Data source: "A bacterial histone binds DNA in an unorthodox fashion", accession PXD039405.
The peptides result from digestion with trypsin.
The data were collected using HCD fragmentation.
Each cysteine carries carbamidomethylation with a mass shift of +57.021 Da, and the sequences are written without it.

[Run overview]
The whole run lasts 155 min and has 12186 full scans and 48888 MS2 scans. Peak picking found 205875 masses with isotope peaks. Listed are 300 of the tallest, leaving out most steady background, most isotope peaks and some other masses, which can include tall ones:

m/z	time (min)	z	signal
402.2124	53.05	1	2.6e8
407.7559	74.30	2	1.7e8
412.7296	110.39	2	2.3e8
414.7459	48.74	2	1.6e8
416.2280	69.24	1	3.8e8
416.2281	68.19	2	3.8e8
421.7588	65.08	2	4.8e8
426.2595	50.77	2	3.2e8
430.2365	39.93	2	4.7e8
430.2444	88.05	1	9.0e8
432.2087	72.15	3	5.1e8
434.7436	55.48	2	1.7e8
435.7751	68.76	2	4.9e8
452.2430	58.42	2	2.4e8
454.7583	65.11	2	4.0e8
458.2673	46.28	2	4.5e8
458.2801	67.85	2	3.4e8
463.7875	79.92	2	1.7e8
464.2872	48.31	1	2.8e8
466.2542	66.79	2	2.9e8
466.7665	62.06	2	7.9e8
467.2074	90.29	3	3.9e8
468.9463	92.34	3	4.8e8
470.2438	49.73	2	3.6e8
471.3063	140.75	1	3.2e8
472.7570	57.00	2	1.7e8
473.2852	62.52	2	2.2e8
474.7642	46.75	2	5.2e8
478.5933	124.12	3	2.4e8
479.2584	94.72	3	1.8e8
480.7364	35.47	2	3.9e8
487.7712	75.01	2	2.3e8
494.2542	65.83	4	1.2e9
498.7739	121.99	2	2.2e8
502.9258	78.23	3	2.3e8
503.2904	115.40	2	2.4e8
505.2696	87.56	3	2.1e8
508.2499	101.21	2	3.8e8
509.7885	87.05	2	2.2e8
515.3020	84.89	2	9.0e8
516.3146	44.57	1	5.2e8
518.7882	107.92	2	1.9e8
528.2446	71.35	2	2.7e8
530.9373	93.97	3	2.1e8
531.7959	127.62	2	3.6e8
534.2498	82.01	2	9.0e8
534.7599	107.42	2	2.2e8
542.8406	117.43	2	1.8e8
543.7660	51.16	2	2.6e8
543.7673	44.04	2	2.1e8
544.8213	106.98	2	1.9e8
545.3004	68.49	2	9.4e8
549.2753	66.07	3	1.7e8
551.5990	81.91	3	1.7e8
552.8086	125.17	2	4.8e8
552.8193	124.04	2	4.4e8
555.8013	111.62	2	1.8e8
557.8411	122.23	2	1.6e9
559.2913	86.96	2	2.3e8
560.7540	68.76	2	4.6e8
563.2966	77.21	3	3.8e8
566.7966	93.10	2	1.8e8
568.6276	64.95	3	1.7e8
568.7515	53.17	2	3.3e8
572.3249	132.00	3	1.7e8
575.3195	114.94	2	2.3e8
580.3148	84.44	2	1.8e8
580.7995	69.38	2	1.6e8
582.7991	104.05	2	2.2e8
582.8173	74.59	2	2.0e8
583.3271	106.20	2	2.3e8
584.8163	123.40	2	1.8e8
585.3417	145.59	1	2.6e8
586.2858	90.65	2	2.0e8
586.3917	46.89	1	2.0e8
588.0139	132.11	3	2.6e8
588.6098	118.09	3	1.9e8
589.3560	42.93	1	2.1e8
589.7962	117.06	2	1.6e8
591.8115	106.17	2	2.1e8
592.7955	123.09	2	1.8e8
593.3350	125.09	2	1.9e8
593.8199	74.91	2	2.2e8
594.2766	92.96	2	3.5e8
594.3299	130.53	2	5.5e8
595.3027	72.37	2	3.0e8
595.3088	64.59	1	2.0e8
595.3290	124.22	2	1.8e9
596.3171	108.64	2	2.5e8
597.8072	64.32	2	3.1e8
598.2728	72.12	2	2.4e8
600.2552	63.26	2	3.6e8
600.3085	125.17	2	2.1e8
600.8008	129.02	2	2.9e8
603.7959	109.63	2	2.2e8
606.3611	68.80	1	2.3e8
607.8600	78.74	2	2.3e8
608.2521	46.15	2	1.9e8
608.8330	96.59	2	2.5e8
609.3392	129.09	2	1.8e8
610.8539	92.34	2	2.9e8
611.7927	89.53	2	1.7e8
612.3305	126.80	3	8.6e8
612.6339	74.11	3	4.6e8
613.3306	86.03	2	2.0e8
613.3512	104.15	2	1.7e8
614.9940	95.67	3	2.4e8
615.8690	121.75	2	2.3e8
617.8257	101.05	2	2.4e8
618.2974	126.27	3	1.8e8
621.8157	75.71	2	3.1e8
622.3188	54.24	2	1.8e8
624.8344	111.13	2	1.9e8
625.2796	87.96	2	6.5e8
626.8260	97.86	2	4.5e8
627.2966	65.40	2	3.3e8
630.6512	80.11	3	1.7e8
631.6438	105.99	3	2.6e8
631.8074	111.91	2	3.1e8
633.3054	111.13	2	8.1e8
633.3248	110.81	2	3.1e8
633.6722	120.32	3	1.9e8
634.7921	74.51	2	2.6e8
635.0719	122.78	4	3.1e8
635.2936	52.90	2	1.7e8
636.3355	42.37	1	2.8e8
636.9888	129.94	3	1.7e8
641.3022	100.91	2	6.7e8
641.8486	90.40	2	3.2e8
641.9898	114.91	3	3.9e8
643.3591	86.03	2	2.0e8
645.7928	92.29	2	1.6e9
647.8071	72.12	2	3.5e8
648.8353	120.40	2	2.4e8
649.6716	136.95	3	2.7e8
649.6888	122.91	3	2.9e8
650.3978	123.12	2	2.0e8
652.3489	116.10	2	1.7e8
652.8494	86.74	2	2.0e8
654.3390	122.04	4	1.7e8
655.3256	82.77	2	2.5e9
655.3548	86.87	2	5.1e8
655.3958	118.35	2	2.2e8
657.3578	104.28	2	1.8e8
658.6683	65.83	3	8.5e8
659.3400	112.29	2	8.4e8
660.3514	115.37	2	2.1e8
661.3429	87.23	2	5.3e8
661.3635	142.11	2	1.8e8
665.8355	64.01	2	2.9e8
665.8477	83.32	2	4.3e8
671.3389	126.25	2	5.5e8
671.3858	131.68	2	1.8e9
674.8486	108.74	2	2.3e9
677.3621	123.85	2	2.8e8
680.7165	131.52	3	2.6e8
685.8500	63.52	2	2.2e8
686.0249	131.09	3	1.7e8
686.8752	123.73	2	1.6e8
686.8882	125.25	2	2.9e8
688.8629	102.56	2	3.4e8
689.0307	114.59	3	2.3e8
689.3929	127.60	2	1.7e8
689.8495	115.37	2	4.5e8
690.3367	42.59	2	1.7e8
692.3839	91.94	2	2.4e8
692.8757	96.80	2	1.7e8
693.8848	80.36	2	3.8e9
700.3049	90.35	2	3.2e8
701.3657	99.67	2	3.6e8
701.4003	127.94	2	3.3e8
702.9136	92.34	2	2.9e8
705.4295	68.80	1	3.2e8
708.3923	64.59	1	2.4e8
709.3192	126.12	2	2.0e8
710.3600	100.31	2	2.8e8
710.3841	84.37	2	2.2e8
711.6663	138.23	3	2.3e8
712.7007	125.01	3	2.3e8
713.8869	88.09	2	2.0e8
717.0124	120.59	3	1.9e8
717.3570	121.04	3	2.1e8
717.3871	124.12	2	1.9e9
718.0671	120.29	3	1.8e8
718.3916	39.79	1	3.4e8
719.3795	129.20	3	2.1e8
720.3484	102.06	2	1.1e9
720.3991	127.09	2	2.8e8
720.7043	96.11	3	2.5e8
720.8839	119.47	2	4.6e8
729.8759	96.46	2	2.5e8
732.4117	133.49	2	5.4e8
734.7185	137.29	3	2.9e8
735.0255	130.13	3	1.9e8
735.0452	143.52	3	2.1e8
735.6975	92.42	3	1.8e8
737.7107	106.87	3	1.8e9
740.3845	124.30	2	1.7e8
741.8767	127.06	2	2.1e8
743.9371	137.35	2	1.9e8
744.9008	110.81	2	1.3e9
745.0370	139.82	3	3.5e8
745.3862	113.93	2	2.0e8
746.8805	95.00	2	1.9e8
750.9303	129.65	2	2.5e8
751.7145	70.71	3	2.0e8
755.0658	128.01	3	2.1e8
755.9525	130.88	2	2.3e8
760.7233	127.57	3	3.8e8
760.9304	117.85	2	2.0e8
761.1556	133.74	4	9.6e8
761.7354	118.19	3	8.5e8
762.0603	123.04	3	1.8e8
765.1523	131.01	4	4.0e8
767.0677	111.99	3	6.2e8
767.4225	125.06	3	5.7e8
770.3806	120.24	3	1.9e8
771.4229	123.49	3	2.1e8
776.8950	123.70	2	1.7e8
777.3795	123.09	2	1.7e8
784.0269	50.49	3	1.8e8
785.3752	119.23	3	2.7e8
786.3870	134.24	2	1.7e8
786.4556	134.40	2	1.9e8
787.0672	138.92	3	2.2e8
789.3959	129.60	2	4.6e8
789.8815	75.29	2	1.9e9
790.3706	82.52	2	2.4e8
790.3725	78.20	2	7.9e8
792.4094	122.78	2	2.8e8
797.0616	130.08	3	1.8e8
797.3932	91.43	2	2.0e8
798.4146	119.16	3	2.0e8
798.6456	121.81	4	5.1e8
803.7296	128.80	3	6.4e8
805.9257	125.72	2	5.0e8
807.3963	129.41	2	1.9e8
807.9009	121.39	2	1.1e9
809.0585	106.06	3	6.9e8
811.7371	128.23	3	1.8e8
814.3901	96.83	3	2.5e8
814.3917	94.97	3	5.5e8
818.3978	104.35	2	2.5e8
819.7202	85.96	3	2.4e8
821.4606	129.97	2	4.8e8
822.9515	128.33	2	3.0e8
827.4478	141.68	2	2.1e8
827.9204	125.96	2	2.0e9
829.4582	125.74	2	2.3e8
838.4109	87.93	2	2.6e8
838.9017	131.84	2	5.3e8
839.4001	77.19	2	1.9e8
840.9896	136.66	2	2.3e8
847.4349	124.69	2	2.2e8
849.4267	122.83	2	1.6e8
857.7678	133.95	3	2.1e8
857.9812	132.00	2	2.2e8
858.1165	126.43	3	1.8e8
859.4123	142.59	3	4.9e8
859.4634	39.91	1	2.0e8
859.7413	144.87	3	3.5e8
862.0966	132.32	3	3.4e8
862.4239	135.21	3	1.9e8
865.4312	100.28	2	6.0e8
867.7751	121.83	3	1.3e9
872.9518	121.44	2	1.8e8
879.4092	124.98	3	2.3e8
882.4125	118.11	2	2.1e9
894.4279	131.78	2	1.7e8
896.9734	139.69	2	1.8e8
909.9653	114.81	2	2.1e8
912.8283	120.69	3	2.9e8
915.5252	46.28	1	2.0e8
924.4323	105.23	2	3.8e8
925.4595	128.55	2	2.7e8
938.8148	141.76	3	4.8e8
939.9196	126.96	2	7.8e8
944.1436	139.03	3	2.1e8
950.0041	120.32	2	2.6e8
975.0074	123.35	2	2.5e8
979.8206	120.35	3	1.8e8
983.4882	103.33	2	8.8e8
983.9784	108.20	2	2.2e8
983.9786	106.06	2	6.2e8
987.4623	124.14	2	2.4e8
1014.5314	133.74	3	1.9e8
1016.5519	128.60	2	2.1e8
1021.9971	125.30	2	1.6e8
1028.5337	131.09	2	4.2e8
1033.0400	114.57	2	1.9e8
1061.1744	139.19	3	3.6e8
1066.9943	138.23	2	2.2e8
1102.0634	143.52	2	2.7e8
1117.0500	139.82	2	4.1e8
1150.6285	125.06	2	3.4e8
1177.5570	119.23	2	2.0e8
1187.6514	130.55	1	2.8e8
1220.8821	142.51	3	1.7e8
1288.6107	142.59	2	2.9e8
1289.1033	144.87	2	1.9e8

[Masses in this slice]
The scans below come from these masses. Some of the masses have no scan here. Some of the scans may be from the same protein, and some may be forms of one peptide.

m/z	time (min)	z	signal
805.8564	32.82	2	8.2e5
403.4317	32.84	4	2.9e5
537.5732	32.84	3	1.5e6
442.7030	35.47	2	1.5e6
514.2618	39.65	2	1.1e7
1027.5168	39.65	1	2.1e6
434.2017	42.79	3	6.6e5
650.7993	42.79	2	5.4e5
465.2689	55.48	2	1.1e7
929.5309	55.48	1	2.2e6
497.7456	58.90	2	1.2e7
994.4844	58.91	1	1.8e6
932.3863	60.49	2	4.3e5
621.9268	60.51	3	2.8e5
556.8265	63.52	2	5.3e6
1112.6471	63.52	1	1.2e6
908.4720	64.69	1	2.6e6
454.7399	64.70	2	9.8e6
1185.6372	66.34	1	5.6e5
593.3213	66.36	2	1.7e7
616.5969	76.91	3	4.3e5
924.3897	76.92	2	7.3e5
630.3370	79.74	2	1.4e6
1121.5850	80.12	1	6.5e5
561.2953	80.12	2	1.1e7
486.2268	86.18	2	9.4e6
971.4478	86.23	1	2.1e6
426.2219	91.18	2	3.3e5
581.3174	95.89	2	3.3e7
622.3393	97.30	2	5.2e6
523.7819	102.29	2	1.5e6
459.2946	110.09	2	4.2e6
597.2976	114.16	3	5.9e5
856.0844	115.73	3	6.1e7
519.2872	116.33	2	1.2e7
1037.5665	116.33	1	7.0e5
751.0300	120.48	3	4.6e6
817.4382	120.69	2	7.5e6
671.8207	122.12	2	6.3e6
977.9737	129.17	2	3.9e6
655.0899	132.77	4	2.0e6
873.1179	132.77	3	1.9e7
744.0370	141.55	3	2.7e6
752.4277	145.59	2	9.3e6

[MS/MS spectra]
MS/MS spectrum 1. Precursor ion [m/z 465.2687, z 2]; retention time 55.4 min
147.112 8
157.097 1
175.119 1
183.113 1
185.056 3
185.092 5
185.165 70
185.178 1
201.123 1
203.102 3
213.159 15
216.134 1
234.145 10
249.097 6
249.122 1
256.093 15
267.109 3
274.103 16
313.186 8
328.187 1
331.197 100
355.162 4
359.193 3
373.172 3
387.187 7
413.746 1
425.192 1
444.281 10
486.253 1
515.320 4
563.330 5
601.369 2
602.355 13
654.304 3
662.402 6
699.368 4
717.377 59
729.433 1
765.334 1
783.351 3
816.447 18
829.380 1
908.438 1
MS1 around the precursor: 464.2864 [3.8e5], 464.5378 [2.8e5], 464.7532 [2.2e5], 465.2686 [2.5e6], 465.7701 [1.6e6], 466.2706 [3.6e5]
Peak annotations:
y1	147.112
y2	234.145
y3	331.197
y4	444.281
y5	515.320
y6	602.355
y7	717.377
y7++	359.193
y8	816.447
b2	213.159
b3	328.187
b5	486.253
y2-H2O	216.134
y3-H2O	313.186
y7-H2O	699.368
a2	185.165
int(PS-CO)	157.097
int(PS)	185.092
int(DSA-H2O)	256.093
int(DSA)	274.103
int(VDSA)	373.172
int(DSAL)	387.187
Proposed sequence: IVDSALPSK
Assignment confidence: 99%
Protein: D-alanine--D-alanine ligase (ddl, Q6MQ94)

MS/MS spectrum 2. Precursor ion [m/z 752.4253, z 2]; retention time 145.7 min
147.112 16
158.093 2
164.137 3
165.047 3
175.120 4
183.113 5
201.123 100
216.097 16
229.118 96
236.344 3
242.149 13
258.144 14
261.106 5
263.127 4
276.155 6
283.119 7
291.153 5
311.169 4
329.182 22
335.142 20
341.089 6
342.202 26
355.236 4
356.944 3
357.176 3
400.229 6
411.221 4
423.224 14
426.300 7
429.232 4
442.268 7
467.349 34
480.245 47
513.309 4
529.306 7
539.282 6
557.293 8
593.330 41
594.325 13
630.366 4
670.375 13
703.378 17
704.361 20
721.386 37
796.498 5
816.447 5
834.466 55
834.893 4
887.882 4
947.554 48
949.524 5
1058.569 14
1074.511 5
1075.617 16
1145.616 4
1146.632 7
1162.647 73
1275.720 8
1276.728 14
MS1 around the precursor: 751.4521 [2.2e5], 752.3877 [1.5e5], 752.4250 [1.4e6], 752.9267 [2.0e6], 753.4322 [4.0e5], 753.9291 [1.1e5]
Peak annotations:
y1	147.112
y2	276.155
y3	423.224
y4	480.245
y5	593.330
y6	721.386
y7	834.466
y8	947.554
y9	1075.617
y10	1162.647
y11	1275.720
b2	229.118
b3	342.202
b4	429.232
b5	557.293
b6	670.375
y2-H2O	258.144
y6-H2O	703.378
y6-NH3	704.361
y9-H2O++	529.306
y10-NH3	1145.616
b4-H2O	411.221
b5-H2O	539.282
a2	201.123
int(SQ)	216.097
int(QL)	242.149
int(ISQ-H2O)	311.169
int(ISQ)	329.182
int(QLI)	355.236
int(LISQ)	442.268
Proposed sequence: DLISQLIQLGFEK
Assignment confidence: 99%
Protein: D-alanine--D-alanine ligase (ddl, Q6MQ94)

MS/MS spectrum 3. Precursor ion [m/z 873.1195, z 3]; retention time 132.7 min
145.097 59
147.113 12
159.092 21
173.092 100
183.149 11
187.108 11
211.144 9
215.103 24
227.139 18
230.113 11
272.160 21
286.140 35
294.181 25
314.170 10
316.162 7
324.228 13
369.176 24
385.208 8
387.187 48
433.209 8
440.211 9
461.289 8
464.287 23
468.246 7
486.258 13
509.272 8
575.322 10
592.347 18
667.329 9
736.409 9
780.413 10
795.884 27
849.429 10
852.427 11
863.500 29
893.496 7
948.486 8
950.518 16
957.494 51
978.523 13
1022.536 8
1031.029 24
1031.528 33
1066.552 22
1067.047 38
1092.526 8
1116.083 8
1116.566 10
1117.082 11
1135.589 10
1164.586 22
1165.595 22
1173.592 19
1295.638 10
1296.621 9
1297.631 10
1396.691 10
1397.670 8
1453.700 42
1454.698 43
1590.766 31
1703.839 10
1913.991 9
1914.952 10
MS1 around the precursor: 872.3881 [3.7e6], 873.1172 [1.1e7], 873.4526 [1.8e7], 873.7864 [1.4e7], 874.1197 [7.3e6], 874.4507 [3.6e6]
Peak annotations:
y1	147.113
y2	294.181
y4	464.287
y5	592.347
y8	863.500
y9	978.523
y11	1164.586
y12	1295.638
y13	1396.691
y14	1453.700
y15	1590.766
y15++	795.884
y16	1703.839
y16++	852.427
y18	1913.991
y18++	957.494
y19++	1031.029
y20++	1066.552
y21++	1116.083
y22++	1173.592
b2	173.092
b3	272.160
b4	387.187
b5	486.258
y5-NH3	575.322
y18-H2O++	948.486
b4-H2O	369.176
b5-H2O	468.246
a2	145.097
int(PI-CO)	183.149
int(VD-CO)	187.108
int(PI)	211.144
int(VD)	215.103
int(AVD)	286.140
int(VDV)	314.170
int(PIL)	324.228
int(AVDV)	385.208
int(DVAF)	433.209
int(PILH)	461.289
y19++ 13C	1031.528
y20++ 13C	1067.047
y11 13C	1165.595
y14 13C	1454.698
Proposed sequence: TAVDVAFPILHGTMGEDGTIQGLFK
Assignment confidence: 99%
Protein: D-alanine--D-alanine ligase (ddl, Q6MQ94)

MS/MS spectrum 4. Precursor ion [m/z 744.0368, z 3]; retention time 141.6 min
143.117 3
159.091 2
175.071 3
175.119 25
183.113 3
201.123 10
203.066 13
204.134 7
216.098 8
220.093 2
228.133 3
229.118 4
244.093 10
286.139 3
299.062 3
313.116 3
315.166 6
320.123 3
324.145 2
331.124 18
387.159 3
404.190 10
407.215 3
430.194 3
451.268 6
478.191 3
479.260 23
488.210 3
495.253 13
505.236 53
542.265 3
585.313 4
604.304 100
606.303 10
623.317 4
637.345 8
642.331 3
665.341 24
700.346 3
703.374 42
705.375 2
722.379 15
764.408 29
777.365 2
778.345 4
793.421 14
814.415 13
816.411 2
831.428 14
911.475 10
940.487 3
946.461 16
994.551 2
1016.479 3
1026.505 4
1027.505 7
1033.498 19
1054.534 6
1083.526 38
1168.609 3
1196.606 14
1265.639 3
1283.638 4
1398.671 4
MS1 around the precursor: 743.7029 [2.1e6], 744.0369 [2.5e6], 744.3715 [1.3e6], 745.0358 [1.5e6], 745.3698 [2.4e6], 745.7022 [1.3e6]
Peak annotations:
y1	175.119
y3	404.190
y4	505.236
y5	604.304
y6	703.374
y7	831.428
y8	946.461
y9	1033.498
b2	229.118
b4	479.260
b5	665.341
b6	764.408
b7	911.475
b8	1026.505
b9	1083.526
b9++	542.265
b10	1196.606
b11	1283.638
b11++	642.331
b12	1398.671
y3-NH3	387.159
y4-NH3	488.210
y7-NH3	814.415
y7-H2O++	407.215
b11-H2O	1265.639
a2	201.123
a4	451.268
a5	637.345
a10	1168.609
int(SD-CO)	175.071
int(SD)	203.066
int(TN)	216.098
int(QV)	228.133
int(DQ)	244.093
int(DGL)	286.139
int(SDQ-H2O)	313.116
int(VTN)	315.166
int(FDG)	320.123
int(HW)	324.145
int(SDQ)	331.124
int(SDQV)	430.194
Imm-W	159.091
b8 13C	1027.505
Proposed sequence: DLLHWVFDGLSDQVVTNDR as its M+1 isotope
Assignment confidence: 99%
Protein: Putative glycosyl transferase (Bd1739, Q6MM99)

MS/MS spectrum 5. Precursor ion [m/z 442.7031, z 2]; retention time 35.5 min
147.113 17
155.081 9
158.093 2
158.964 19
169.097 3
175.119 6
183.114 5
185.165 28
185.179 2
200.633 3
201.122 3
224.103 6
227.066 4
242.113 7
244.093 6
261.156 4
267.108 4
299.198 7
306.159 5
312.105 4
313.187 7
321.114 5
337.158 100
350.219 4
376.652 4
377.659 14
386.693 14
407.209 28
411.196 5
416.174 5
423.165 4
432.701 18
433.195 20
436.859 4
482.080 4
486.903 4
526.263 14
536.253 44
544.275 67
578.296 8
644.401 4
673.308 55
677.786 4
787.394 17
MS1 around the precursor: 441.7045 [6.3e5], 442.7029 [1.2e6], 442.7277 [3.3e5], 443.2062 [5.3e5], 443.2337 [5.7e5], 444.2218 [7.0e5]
Peak annotations: no ion series assigned
Proposed sequence: no peptide assigned

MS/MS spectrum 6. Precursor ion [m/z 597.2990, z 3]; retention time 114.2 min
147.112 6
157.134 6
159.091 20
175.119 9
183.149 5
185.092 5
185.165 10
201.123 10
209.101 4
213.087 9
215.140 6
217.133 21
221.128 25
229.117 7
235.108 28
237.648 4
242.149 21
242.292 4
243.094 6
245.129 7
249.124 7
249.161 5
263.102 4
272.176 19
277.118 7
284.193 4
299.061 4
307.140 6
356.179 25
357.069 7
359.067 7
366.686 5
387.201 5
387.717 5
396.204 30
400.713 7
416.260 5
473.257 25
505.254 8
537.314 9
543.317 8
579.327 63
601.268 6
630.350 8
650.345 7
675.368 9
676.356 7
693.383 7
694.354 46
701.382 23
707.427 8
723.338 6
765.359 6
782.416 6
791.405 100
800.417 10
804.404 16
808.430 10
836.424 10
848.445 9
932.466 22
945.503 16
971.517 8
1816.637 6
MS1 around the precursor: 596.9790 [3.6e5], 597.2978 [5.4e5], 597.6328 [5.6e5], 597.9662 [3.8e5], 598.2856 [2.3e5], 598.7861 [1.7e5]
Peak annotations:
y1	175.119
y3	416.260
y4	579.327
y5	694.354
y6	791.405
y6++	396.204
b6	650.345
b7	836.424
y6-H2O++	387.201
a2	272.176
a7	808.430
Imm-W	159.091
Proposed sequence: WIVHGGWYPDYQLR
Assignment confidence: 99%
Protein: Putative glycosyl transferase (Bd1739, Q6MM99)

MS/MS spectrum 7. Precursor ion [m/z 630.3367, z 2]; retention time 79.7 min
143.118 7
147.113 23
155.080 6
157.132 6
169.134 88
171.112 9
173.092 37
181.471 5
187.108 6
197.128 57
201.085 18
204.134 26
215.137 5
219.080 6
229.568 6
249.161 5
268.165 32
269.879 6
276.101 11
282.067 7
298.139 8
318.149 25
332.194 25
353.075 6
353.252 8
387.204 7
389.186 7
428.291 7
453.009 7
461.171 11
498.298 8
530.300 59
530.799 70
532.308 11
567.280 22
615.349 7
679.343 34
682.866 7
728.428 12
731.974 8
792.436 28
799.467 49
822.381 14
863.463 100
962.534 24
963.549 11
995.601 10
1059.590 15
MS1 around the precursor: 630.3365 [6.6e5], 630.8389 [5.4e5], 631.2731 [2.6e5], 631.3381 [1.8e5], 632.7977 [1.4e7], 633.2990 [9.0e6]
Peak annotations:
y1	147.113
y2	204.134
y3	332.194
y5	532.308
y6	679.343
y7	792.436
y8	863.463
y9	962.534
y10	1059.590
y10++	530.300
b2	201.085
b3	298.139
y2-NH3	187.108
y6-CH4SO	615.349
y7-CH4SO	728.428
y8-CH4SO	799.467
y10-CH4SO++	498.298
a2	173.092
int(VA-CO)	143.118
int(PV-CO)	169.134
int(VA)	171.112
int(PV)	197.128
int(PVA)	268.165
y10++ 13C	530.799
Proposed sequence: AEPVALM(ox)SLQGK
Assignment confidence: 99%
Protein: D-alanine--D-alanine ligase (ddl, Q6MQ94)

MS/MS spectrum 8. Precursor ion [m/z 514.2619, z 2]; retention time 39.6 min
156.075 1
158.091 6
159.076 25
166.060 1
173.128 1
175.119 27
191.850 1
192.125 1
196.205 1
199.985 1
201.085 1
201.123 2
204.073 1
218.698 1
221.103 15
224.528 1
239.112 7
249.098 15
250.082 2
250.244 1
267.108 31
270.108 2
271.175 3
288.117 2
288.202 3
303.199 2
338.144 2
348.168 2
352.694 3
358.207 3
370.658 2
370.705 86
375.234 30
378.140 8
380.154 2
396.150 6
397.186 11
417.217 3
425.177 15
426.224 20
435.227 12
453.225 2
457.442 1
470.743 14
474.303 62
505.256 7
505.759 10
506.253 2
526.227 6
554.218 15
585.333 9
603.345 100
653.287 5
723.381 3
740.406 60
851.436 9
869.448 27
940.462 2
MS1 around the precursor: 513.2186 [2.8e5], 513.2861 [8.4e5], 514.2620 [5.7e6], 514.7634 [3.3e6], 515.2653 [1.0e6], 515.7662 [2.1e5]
Peak annotations:
y1	175.119
y2	288.202
y3	375.234
y4	474.303
y5	603.345
y6	740.406
y6++	370.705
y7	869.448
y7++	435.227
y8++	470.743
b2	159.076
b3	288.117
b4	425.177
b5	554.218
b6	653.287
y1-NH3	158.091
y2-NH3	271.175
y3-NH3	358.207
y5-H2O	585.333
y6-NH3	723.381
y7-H2O	851.436
y7-H2O++	426.224
b3-H2O	270.108
a4	397.186
a5	526.227
parent-H2O++	505.256
int(SL-CO)	173.128
int(AE)	201.085
int(SL)	201.123
int(EH-CO)	239.112
int(EH-H2O)	249.098
int(EH)	267.108
int(AEH)	338.144
int(EHE-H2O)	378.140
int(EHE)	396.150
Proposed sequence: SAEHEVSLR
Assignment confidence: 99%
Protein: D-alanine--D-alanine ligase (ddl, Q6MQ94)

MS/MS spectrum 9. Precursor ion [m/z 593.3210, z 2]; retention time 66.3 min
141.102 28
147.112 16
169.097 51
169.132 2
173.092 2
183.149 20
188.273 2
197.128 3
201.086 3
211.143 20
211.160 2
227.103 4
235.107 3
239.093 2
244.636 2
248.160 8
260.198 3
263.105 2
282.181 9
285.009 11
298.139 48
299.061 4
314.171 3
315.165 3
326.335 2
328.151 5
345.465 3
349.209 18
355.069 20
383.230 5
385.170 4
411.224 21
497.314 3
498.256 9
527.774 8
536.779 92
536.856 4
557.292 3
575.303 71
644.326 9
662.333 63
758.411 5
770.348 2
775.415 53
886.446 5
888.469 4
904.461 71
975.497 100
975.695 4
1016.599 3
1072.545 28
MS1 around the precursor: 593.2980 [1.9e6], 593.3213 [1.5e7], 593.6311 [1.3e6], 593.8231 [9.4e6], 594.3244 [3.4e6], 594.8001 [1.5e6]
Peak annotations:
y1	147.112
y2	248.160
y3	349.209
y5	575.303
y6	662.333
y7	775.415
y8	904.461
y9	975.497
y10	1072.545
y10++	536.779
b2	211.143
b3	282.181
b4	411.224
y5-H2O	557.292
y6-H2O	644.326
y8-H2O	886.446
y10-H2O++	527.774
a2	183.149
a4	383.230
int(PA-CO)	141.102
int(PA)	169.097
int(AE-CO)	173.092
int(AE)	201.086
int(PE)	227.103
int(PAE)	298.139
int(AEL)	314.171
int(PET)	328.151
int(PAELS)	498.256
Proposed sequence: IPAELSPETTK
Assignment confidence: 99%
Protein: D-alanine--D-alanine ligase (ddl, Q6MQ94)

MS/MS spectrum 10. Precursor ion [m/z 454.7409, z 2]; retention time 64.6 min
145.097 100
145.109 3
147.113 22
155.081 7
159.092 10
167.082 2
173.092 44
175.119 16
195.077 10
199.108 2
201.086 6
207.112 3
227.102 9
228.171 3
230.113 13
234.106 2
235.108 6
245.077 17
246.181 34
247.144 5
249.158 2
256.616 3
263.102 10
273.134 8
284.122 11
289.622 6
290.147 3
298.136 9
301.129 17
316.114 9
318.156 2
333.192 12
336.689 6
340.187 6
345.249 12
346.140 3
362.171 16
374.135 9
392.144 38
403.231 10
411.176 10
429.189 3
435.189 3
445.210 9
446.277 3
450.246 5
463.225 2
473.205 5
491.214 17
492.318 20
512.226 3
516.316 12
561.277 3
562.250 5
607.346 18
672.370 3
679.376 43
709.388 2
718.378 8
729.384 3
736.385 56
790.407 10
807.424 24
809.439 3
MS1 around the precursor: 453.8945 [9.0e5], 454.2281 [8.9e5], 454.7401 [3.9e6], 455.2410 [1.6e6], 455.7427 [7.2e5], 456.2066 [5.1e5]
Peak annotations:
y1	147.113
y2	246.181
y3	345.249
y4	492.318
y5	607.346
y6	736.385
y7	807.424
b2	173.092
y2-H2O	228.171
y6-H2O	718.378
b2-H2O	155.081
b3-H2O	284.122
a2	145.097
int(AE)	201.086
int(DF-CO)	235.108
int(ED)	245.077
int(FV)	247.144
int(DF)	263.102
int(AED)	316.114
int(DFV)	362.171
int(EDF-H2O)	374.135
int(EDF)	392.144
int(EDFV)	491.214
Proposed sequence: TAEDFVVK
Assignment confidence: 99%
Protein: D-alanine--D-alanine ligase (ddl, Q6MQ94)

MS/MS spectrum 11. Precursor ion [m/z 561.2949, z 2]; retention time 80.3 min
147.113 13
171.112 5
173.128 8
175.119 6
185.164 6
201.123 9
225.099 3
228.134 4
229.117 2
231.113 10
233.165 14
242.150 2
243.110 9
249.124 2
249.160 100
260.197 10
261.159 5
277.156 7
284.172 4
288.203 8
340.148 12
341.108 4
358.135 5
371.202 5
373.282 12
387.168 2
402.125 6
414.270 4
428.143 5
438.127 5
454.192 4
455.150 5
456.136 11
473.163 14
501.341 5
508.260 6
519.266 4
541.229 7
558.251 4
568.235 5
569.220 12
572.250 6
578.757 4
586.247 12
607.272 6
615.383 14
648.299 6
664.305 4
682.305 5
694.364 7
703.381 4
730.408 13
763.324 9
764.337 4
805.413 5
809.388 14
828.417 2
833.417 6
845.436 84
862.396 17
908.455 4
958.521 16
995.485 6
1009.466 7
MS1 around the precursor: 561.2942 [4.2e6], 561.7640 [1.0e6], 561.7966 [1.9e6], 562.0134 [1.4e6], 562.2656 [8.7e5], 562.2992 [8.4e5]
Peak annotations:
y1	147.113
y2	260.197
y3	373.282
y5	501.341
y6	615.383
y7	730.408
y8	845.436
y9	958.521
b2	277.156
b8	862.396
y8-NH3	828.417
a2	249.160
int(ID-CO)	201.123
int(ID)	229.117
int(GAL)	242.150
int(NGA)	243.110
int(DNGA)	358.135
int(DDNG)	402.125
Proposed sequence: YIDDNGALLK
Assignment confidence: 99%
Protein: D-alanine--D-alanine ligase (ddl, Q6MQ94)

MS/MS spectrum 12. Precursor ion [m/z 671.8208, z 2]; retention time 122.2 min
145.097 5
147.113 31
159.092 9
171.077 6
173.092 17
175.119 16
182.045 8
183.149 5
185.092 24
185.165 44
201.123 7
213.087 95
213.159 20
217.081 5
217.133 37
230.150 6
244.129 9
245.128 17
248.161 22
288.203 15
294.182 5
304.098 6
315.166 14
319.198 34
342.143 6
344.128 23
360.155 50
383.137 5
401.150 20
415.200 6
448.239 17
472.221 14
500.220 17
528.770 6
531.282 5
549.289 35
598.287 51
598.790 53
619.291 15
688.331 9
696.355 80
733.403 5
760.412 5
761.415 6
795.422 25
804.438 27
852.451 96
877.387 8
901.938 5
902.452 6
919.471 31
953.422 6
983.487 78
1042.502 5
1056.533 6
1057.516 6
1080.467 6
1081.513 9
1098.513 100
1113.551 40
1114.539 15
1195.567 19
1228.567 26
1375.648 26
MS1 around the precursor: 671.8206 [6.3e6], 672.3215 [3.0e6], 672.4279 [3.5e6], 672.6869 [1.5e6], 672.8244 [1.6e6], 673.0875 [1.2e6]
Peak annotations:
y1	147.113
y2	248.161
y3	319.198
y4	448.239
y5	549.289
y6	696.355
y7	795.422
y8	852.451
y9	983.487
y10	1098.513
y11	1195.567
y11++	598.287
b2	245.128
b3	360.155
y2-H2O	230.150
y5-H2O	531.282
b3-H2O	342.143
b8-H2O	877.387
a2	217.133
int(AT-CO)	145.097
int(AT)	173.092
int(PD-CO)	185.092
int(PD)	213.087
int(DMG)	304.098
int(PDM)	344.128
int(PDMG)	401.150
int(PDMGV)	500.220
y11++ 13C	598.790
Proposed sequence: FPDMGVFTEATK
Assignment confidence: 99%
Protein: D-alanine--D-alanine ligase (ddl, Q6MQ94)

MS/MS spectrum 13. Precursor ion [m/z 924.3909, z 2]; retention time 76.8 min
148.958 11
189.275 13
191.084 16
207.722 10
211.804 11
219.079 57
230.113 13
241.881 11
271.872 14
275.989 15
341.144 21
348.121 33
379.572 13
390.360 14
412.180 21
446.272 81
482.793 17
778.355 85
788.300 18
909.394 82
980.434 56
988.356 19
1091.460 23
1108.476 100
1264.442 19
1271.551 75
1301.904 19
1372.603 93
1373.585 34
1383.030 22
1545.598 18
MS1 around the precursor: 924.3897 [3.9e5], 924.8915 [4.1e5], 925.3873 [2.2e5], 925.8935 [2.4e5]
Peak annotations:
y4	446.272
y7	778.355
y8	909.394
y9	980.434
y10	1108.476
y11	1271.551
y12	1372.603
b2	219.079
b3	348.121
y10-NH3	1091.460
b4-CH4SO	412.180
a2	191.084
int(QT)	230.113
Proposed sequence: M(ox)AEQTYQAMGCDGLTR
Assignment confidence: 99%
Protein: D-alanine--D-alanine ligase (ddl, Q6MQ94)

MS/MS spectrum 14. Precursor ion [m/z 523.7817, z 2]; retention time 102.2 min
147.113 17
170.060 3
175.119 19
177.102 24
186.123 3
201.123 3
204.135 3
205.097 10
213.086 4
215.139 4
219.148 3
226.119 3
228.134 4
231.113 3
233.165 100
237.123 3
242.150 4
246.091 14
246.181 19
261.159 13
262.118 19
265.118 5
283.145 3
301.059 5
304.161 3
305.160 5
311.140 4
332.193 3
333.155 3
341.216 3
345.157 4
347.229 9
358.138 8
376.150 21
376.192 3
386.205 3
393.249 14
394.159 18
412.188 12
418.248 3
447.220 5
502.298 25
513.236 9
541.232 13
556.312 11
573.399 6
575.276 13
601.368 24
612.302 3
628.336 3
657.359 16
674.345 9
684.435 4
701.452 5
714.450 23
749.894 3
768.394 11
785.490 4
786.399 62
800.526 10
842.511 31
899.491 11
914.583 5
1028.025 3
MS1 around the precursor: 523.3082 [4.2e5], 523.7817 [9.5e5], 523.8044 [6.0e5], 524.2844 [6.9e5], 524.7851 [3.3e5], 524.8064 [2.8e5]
Peak annotations:
y1	147.113
y2	246.181
y3	393.249
y4	556.312
y5	657.359
y6	786.399
y7	899.491
b2	261.159
y6-H2O	768.394
a2	233.165
int(ETY-H2O)	376.150
int(ETY)	394.159
int(TYF)	412.188
int(ETYF)	541.232
Proposed sequence: FIETYFVK
Assignment confidence: 99%
Protein: Putative glycosyl transferase (Bd1739, Q6MM99)
Likely also present: GFGALVVVER (2+), giving y1 175.119, b2 205.097, b3 262.118, y2 304.161, b4 333.155, y4 502.298, y5 601.368, y6 714.450, y7 785.490, y8 842.511

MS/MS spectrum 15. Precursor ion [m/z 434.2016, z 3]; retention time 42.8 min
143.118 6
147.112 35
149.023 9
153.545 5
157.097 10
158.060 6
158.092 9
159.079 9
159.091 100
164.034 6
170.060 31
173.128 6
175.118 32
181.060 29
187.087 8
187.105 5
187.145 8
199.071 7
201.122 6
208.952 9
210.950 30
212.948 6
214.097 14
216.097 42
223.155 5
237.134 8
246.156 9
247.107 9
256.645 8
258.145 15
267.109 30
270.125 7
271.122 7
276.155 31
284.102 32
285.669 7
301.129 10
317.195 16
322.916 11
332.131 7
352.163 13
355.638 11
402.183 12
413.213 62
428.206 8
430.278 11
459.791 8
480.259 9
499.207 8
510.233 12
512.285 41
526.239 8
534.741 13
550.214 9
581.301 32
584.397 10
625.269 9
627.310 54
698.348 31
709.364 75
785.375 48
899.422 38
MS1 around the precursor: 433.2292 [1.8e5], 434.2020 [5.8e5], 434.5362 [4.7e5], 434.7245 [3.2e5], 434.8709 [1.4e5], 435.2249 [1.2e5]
Peak annotations:
y1	147.112
y2	276.155
y3	413.213
y4	512.285
y4++	256.645
y5	627.310
y6	698.348
y7	785.375
y8	899.422
b2	216.097
b3	402.183
y2-H2O	258.145
y9-NH3++	534.741
b2-NH3	199.071
parent-H2O+++	428.206
int(VH)	237.134
int(HE)	267.109
int(WN)	301.129
int(DVH)	352.163
Imm-W	159.091
Proposed sequence: SQWNSADVHEK
Assignment confidence: 99%
Protein: Putative glycosyl transferase (Bd1739, Q6MM99)
Likely also present: GVGATYAAR (2+), giving b2 157.097, y1 175.118, y2 246.156, y3 317.195, y4 480.259, y5 581.301, y7 709.364

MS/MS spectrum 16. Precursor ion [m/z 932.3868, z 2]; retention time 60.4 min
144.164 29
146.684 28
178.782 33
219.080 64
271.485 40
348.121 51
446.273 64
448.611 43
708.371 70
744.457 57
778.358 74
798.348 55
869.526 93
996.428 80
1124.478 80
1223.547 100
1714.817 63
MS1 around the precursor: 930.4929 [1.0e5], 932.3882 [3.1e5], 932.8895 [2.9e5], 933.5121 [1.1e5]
Relative to scan 13, the neutral mass is about 15.99 Da heavier. The peaks in common include that scan's b2, b3, y4 and y7. Shifted by that mass: scan 13's y9 to 996.428, y10 to 1124.478.
Peak annotations:
y4	446.273
y7	778.358
y9	996.428
y10	1124.478
b2	219.080
b3	348.121
y11-CH4SO	1223.547
Proposed sequence: M(ox)AEQTYQAM(ox)GCDGLTR
Assignment confidence: 90%
Protein: D-alanine--D-alanine ligase (ddl, Q6MQ94)

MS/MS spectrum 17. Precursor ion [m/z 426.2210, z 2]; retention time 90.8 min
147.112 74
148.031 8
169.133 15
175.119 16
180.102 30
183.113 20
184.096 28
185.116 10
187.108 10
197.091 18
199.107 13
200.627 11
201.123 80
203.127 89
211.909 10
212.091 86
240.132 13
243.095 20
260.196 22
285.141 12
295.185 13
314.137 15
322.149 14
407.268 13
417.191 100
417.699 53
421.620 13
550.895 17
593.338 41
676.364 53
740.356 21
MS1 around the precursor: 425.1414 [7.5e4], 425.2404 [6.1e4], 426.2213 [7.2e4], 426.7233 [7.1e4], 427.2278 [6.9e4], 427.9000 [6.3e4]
Peak annotations: no ion series assigned
Proposed sequence: unknown

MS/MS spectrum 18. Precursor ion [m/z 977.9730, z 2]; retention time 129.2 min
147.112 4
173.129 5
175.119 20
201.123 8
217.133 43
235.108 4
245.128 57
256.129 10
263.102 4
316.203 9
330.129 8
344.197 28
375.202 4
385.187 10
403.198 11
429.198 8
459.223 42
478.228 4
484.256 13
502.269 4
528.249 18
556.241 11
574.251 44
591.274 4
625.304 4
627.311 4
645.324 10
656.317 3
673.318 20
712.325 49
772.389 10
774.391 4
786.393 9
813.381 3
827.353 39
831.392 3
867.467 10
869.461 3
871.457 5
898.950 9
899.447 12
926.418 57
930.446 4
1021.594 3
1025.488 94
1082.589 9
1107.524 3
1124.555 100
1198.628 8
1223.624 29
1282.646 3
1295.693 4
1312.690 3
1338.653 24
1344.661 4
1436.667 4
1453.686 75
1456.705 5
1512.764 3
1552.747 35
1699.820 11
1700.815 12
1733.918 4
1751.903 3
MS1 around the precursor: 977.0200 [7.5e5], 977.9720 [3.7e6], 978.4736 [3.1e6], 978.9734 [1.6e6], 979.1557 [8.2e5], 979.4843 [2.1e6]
Peak annotations:
y1	175.119
y4	478.228
y5	625.304
y6	712.325
y7	827.353
y8	926.418
y9	1025.488
y10	1124.555
y11	1223.624
y12	1338.653
y13	1453.686
y14	1552.747
y15	1699.820
y16++	898.950
b3	256.129
b4	403.198
b5	502.269
b8	831.392
b9	930.446
y10-NH3	1107.524
y13-NH3	1436.667
b4-H2O	385.187
b5-H2O	484.256
b8-H2O	813.381
a4	375.202
int(PF-CO)	217.133
int(SF)	235.108
int(PF)	245.128
int(VDD)	330.129
int(PFV)	344.197
int(VDDV)	429.198
int(PFVD)	459.223
int(PFVDD)	574.251
int(PFVDDV)	673.318
y16++ 13C	899.447
y15 13C	1700.815
Proposed sequence: SAPFVDDVVVVDSFSTDR
Assignment confidence: 99%
Protein: Putative glycosyl transferase (Bd1739, Q6MM99)

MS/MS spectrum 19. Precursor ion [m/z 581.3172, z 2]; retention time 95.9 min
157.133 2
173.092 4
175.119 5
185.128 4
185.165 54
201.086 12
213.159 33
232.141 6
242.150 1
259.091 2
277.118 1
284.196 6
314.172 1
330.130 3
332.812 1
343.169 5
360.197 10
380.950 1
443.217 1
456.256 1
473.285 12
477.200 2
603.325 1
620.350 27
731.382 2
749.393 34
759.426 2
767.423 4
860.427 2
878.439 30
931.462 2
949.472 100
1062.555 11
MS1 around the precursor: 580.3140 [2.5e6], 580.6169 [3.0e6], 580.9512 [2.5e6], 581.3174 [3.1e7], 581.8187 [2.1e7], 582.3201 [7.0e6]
Peak annotations:
y1	175.119
y2	232.141
y3	360.197
y4	473.285
y5	620.350
y6	749.393
y7	878.439
y8	949.472
y9	1062.555
b2	213.159
b3	284.196
y3-NH3	343.169
y4-NH3	456.256
y5-NH3	603.325
y6-H2O	731.382
y7-H2O	860.427
y8-H2O	931.462
a2	185.165
int(LA-CO)	157.133
int(AE-CO)	173.092
int(LA)	185.128
int(AE)	201.086
int(IQ)	242.150
int(EE)	259.091
int(EF)	277.118
int(LAE)	314.172
int(AEE)	330.130
int(AEEF)	477.200
Proposed sequence: VLAEEFIQGR
Assignment confidence: 99%
Protein: D-alanine--D-alanine ligase (ddl, Q6MQ94)

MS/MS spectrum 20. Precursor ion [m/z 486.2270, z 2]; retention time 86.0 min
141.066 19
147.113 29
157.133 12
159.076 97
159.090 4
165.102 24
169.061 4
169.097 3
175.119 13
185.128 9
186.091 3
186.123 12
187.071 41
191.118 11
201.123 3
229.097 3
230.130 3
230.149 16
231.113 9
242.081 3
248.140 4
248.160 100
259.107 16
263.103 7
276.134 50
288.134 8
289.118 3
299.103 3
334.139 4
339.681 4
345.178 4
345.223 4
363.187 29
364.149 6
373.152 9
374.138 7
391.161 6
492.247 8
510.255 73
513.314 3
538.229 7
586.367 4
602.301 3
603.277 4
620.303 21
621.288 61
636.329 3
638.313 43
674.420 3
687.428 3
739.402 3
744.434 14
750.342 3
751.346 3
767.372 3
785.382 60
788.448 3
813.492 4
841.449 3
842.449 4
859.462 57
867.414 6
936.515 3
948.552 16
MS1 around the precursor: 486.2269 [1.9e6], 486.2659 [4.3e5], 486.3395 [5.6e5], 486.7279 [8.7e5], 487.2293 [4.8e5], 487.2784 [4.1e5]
Peak annotations:
y1	147.113
y2	248.160
y3	363.187
y4	510.255
y5	638.313
y6	785.382
b2	187.071
b3	334.139
y2-H2O	230.149
y3-H2O	345.178
y4-H2O	492.247
y5-H2O	620.303
y5-NH3	621.288
y6-H2O	767.372
b2-H2O	169.061
a2	159.076
int(FQ-CO)	248.140
int(FD)	263.103
int(FQ)	276.134
int(FDT)	364.149
int(QFD)	391.161
int(FQFD)	538.229
Proposed sequence: DAFQFDTK
Assignment confidence: 99%
Protein: D-alanine--D-alanine ligase (ddl, Q6MQ94)
Likely also present: LDGTQLGLR (2+), giving y1 175.119, y3 345.223, y5 586.367, y7 744.434, y8 859.462

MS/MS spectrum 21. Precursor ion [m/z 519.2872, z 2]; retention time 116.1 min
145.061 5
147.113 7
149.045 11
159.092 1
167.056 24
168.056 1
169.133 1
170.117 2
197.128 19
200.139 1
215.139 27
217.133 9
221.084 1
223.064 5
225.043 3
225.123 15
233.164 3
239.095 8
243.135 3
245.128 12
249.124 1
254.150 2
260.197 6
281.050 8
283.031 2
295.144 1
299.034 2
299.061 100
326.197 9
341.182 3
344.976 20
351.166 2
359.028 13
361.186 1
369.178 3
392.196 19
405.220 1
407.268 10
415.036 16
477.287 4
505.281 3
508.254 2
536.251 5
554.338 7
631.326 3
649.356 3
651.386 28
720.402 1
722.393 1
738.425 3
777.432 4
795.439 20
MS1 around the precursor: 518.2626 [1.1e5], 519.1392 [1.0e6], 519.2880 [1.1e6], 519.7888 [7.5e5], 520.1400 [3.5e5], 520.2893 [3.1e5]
Peak annotations:
y1	147.113
y2	260.197
y3	407.268
y4	554.338
y5	651.386
y5++	326.197
y6	738.425
y7	795.439
b2	243.135
y6-H2O	720.402
y7-H2O	777.432
b2-H2O	225.123
b4-H2O	369.178
a2	215.139
int(PFF)	392.196
int(PFFI)	505.281
Proposed sequence: ELGSPFFIK
Assignment confidence: 99%
Protein: D-alanine--D-alanine ligase (ddl, Q6MQ94)

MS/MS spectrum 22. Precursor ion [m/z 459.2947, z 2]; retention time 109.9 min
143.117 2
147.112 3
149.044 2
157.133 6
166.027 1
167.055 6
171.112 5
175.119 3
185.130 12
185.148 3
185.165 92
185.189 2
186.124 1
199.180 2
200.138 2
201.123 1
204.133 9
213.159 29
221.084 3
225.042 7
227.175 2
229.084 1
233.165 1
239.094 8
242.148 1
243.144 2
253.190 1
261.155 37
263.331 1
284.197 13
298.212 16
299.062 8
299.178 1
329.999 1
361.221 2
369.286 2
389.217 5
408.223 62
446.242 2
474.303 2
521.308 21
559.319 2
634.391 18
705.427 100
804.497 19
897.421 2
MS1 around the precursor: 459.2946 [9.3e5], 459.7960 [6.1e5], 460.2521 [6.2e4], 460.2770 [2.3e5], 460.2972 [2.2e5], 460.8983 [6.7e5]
Peak annotations:
y1	147.112
y2	204.133
y3	261.155
y4	408.223
y5	521.308
y6	634.391
y7	705.427
y8	804.497
b2	213.159
b3	284.197
y2-H2O	186.124
y3-H2O	243.144
a2	185.165
int(VA-CO)	143.117
int(AL-CO)	157.133
int(VA)	171.112
int(AL)	185.130
int(LI-CO)	199.180
int(LI)	227.175
int(ALI)	298.212
Proposed sequence: IVALIFGGK
Assignment confidence: 99%
Protein: D-alanine--D-alanine ligase (ddl, Q6MQ94)

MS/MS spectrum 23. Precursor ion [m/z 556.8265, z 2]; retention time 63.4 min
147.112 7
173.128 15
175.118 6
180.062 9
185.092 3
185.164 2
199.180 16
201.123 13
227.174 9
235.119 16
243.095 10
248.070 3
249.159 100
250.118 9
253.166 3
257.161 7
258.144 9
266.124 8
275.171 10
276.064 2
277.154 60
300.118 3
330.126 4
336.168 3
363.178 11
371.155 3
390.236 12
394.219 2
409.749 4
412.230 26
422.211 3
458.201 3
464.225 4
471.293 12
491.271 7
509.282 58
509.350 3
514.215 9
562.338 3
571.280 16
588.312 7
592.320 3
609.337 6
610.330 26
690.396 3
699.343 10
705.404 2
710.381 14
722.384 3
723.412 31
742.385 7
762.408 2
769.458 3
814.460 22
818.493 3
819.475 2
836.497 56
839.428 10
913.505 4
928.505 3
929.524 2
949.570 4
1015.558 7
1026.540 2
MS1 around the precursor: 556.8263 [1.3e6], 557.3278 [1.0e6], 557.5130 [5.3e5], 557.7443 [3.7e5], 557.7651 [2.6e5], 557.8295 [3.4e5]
Peak annotations:
y1	147.112
y2	275.171
y3	412.230
y4	509.282
y5	610.330
y6	723.412
y7	836.497
b2	277.154
b3	390.236
y2-H2O	257.161
y2-NH3	258.144
y3-H2O	394.219
y4-H2O	491.271
y5-H2O	592.320
y6-H2O	705.404
y7-H2O	818.493
y7-NH3	819.475
y7-H2O++	409.749
a2	249.159
int(LL-CO)	199.180
int(LL)	227.174
int(PH)	235.119
int(HQ)	266.124
int(TPH)	336.168
int(PHQ)	363.178
int(TPHQ)	464.225
Proposed sequence: YLLLTPHQK
Assignment confidence: 99%
Protein: D-alanine--D-alanine ligase (ddl, Q6MQ94)

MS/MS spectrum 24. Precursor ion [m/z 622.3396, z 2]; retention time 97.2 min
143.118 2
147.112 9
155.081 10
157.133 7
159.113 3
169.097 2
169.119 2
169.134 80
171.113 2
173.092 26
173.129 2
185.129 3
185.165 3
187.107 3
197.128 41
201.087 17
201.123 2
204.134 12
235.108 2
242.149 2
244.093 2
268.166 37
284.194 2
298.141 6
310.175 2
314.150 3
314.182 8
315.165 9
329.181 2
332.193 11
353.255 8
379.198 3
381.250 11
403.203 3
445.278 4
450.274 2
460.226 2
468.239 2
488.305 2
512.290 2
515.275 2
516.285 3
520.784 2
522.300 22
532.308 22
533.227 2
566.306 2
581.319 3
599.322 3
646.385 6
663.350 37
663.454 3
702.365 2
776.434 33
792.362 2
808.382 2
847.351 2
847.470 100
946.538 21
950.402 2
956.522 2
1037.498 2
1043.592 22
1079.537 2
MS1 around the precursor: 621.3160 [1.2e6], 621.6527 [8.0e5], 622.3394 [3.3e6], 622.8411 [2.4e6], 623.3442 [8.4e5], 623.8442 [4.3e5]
Against scan 7, the neutral mass is about 15.99 Da lighter. Recurring here: scan 7's b2, b3, y1, y2, y3 and y5. Moved by the same mass: that scan's y6 to 663.350, y7 to 776.434, y8 to 847.470, y9 to 946.538, y10 to 1043.592.
Peak annotations:
y1	147.112
y2	204.134
y3	332.193
y4	445.278
y5	532.308
y6	663.350
y7	776.434
y8	847.470
y9	946.538
y10	1043.592
y10++	522.300
b2	201.087
b3	298.141
y2-NH3	187.107
y3-H2O	314.182
y3-NH3	315.165
b4-H2O	379.198
a2	173.092
int(VA-CO)	143.118
int(AL-CO)	157.133
int(PV-CO)	169.134
int(VA)	171.113
int(SL-CO)	173.129
int(AL)	185.129
int(PV)	197.128
int(SL)	201.123
int(LQ)	242.149
int(PVA)	268.166
int(VAL)	284.194
int(SLQ)	329.181
int(PVAL)	381.250
int(ALMS)	403.203
int(MSLQ)	460.226
int(PVALM)	512.290
int(PVALMS)	599.322
Proposed sequence: AEPVALMSLQGK
Assignment confidence: 99%
Protein: D-alanine--D-alanine ligase (ddl, Q6MQ94)

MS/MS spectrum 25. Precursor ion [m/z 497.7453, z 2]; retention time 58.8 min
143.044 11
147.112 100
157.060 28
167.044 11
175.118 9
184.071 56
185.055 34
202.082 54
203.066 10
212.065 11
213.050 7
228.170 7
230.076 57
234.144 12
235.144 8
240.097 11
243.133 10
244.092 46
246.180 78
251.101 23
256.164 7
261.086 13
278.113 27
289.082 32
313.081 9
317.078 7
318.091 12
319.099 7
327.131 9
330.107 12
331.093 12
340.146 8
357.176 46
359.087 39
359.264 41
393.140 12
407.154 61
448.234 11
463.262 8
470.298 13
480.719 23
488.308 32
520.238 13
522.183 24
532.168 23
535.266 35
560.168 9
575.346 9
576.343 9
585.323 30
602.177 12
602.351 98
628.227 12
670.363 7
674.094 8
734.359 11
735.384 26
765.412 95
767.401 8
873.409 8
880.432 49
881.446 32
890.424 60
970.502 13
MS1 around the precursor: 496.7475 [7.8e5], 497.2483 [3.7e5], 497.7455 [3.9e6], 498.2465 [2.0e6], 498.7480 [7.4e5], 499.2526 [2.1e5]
Peak annotations:
y1	147.112
y2	246.180
y3	359.264
y4	488.308
y5	602.351
y6	765.412
y7	880.432
b2	230.076
b3	393.140
y2-H2O	228.170
y4-H2O	470.298
y5-NH3	585.323
b2-H2O	212.065
b2-NH3	213.050
a2	202.082
int(EI)	243.133
int(NE)	244.092
int(YN)	278.113
int(NEI)	357.176
int(YNE)	407.154
int(YNEI)	520.238
int(DYNE)	522.183
Proposed sequence: NDYNEIVK
Assignment confidence: 99%
Protein: D-alanine--D-alanine ligase (ddl, Q6MQ94)

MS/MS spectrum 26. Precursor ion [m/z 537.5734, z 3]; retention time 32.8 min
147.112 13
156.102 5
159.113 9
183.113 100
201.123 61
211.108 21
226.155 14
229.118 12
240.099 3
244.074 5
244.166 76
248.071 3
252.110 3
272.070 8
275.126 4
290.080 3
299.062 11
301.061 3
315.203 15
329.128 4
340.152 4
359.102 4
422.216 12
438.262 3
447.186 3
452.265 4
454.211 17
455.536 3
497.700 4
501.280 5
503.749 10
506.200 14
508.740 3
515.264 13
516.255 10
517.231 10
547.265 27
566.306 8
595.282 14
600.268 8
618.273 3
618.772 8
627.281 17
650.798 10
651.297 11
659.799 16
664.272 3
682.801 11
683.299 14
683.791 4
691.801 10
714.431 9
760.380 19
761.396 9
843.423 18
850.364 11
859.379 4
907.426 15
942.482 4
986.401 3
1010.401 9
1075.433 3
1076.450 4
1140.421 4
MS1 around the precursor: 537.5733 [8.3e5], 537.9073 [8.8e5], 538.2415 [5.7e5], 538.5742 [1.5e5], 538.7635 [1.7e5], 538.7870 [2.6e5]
Peak annotations:
y1	147.112
y2	244.166
y3	315.203
y4	452.265
y5	566.306
y7	760.380
y8	907.426
y8++	454.211
y9++	503.749
y10++	547.265
y11++	627.281
y12++	691.801
b2	229.118
y2-H2O	226.155
y8-CH4SO	843.423
y8-CH4SO++	422.216
y10-CH4SO++	515.264
y11-CH4SO++	595.282
y11-H2O++	618.273
y11-NH3++	618.772
y12-CH4SO++	659.799
y12-H2O++	682.801
b2-H2O	211.108
b3-H2O	340.152
a2	201.123
int(CS)	248.071
int(HN)	252.110
int(EC-H2O)	272.070
int(EC)	290.080
y12-H2O++ 13C	683.299
Proposed sequence: EVECSVM(ox)GHNHAPK
Assignment confidence: 99%
Protein: D-alanine--D-alanine ligase (ddl, Q6MQ94)

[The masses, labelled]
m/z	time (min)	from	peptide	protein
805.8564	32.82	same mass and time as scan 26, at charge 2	EVECSVM(ox)GHNHAPK	ddl
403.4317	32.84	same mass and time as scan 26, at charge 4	EVECSVM(ox)GHNHAPK	ddl
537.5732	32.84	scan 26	EVECSVM(ox)GHNHAPK	ddl
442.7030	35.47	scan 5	unassigned	-
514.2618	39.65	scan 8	SAEHEVSLR	ddl
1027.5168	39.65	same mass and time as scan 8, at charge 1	SAEHEVSLR	ddl
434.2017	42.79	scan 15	SQWNSADVHEK	Putative glycosyl transferase (Q6MM99)
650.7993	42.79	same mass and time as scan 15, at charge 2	SQWNSADVHEK	Putative glycosyl transferase (Q6MM99)
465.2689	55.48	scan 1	IVDSALPSK	ddl
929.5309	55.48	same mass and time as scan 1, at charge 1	IVDSALPSK	ddl
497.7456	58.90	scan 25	NDYNEIVK	ddl
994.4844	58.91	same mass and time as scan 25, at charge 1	NDYNEIVK	ddl
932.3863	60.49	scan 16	M(ox)AEQTYQAM(ox)GCDGLTR	ddl
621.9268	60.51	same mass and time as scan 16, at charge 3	M(ox)AEQTYQAM(ox)GCDGLTR	ddl
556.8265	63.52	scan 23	YLLLTPHQK	ddl
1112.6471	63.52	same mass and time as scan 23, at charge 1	YLLLTPHQK	ddl
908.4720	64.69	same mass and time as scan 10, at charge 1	TAEDFVVK	ddl
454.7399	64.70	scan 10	TAEDFVVK	ddl
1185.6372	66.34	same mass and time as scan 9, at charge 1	IPAELSPETTK	ddl
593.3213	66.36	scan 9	IPAELSPETTK	ddl
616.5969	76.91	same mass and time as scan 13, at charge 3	M(ox)AEQTYQAMGCDGLTR	ddl
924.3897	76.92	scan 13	M(ox)AEQTYQAMGCDGLTR	ddl
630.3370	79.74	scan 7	AEPVALM(ox)SLQGK	ddl
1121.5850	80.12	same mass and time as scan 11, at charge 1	YIDDNGALLK	ddl
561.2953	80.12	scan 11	YIDDNGALLK	ddl
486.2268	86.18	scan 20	DAFQFDTK	ddl
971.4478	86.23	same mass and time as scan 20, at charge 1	DAFQFDTK	ddl
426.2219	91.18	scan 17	unassigned	-
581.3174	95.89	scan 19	VLAEEFIQGR	ddl
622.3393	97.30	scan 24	AEPVALMSLQGK	ddl
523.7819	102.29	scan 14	FIETYFVK	Putative glycosyl transferase (Q6MM99)
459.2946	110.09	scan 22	IVALIFGGK	ddl
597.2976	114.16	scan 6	WIVHGGWYPDYQLR	Putative glycosyl transferase (Q6MM99)
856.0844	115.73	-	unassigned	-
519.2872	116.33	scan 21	ELGSPFFIK	ddl
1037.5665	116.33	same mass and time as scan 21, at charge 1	ELGSPFFIK	ddl
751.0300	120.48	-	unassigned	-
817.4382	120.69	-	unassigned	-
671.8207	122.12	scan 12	FPDMGVFTEATK	ddl
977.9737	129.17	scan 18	SAPFVDDVVVVDSFSTDR	Putative glycosyl transferase (Q6MM99)
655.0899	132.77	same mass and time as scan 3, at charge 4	TAVDVAFPILHGTMGEDGTIQGLFK	ddl
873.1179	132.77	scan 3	TAVDVAFPILHGTMGEDGTIQGLFK	ddl
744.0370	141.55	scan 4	DLLHWVFDGLSDQVVTNDR as its M+1 isotope	Putative glycosyl transferase (Q6MM99)
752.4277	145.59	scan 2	DLISQLIQLGFEK	ddl

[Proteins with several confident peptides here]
- Scans 1, 2, 3, 7, 8, 9, 10, 11, 12, 13, 16, 19, 20, 21, 22, 23, 24, 25 and 26: 17 peptides of D-alanine--D-alanine ligase (ddl, Q6MQ94). These scans cover residues 6-23, 53-85, 97-121, 158-183, 198-205, 208-239, 259-279, 284-299 and 340-352 of its 365 residues.
- Scans 4, 6, 14, 15 and 18: 5 peptides of Putative glycosyl transferase (Bd1739, Q6MM99). These scans cover residues 53-70, 148-161, 168-178, 190-208 and 237-244 of its 282 residues.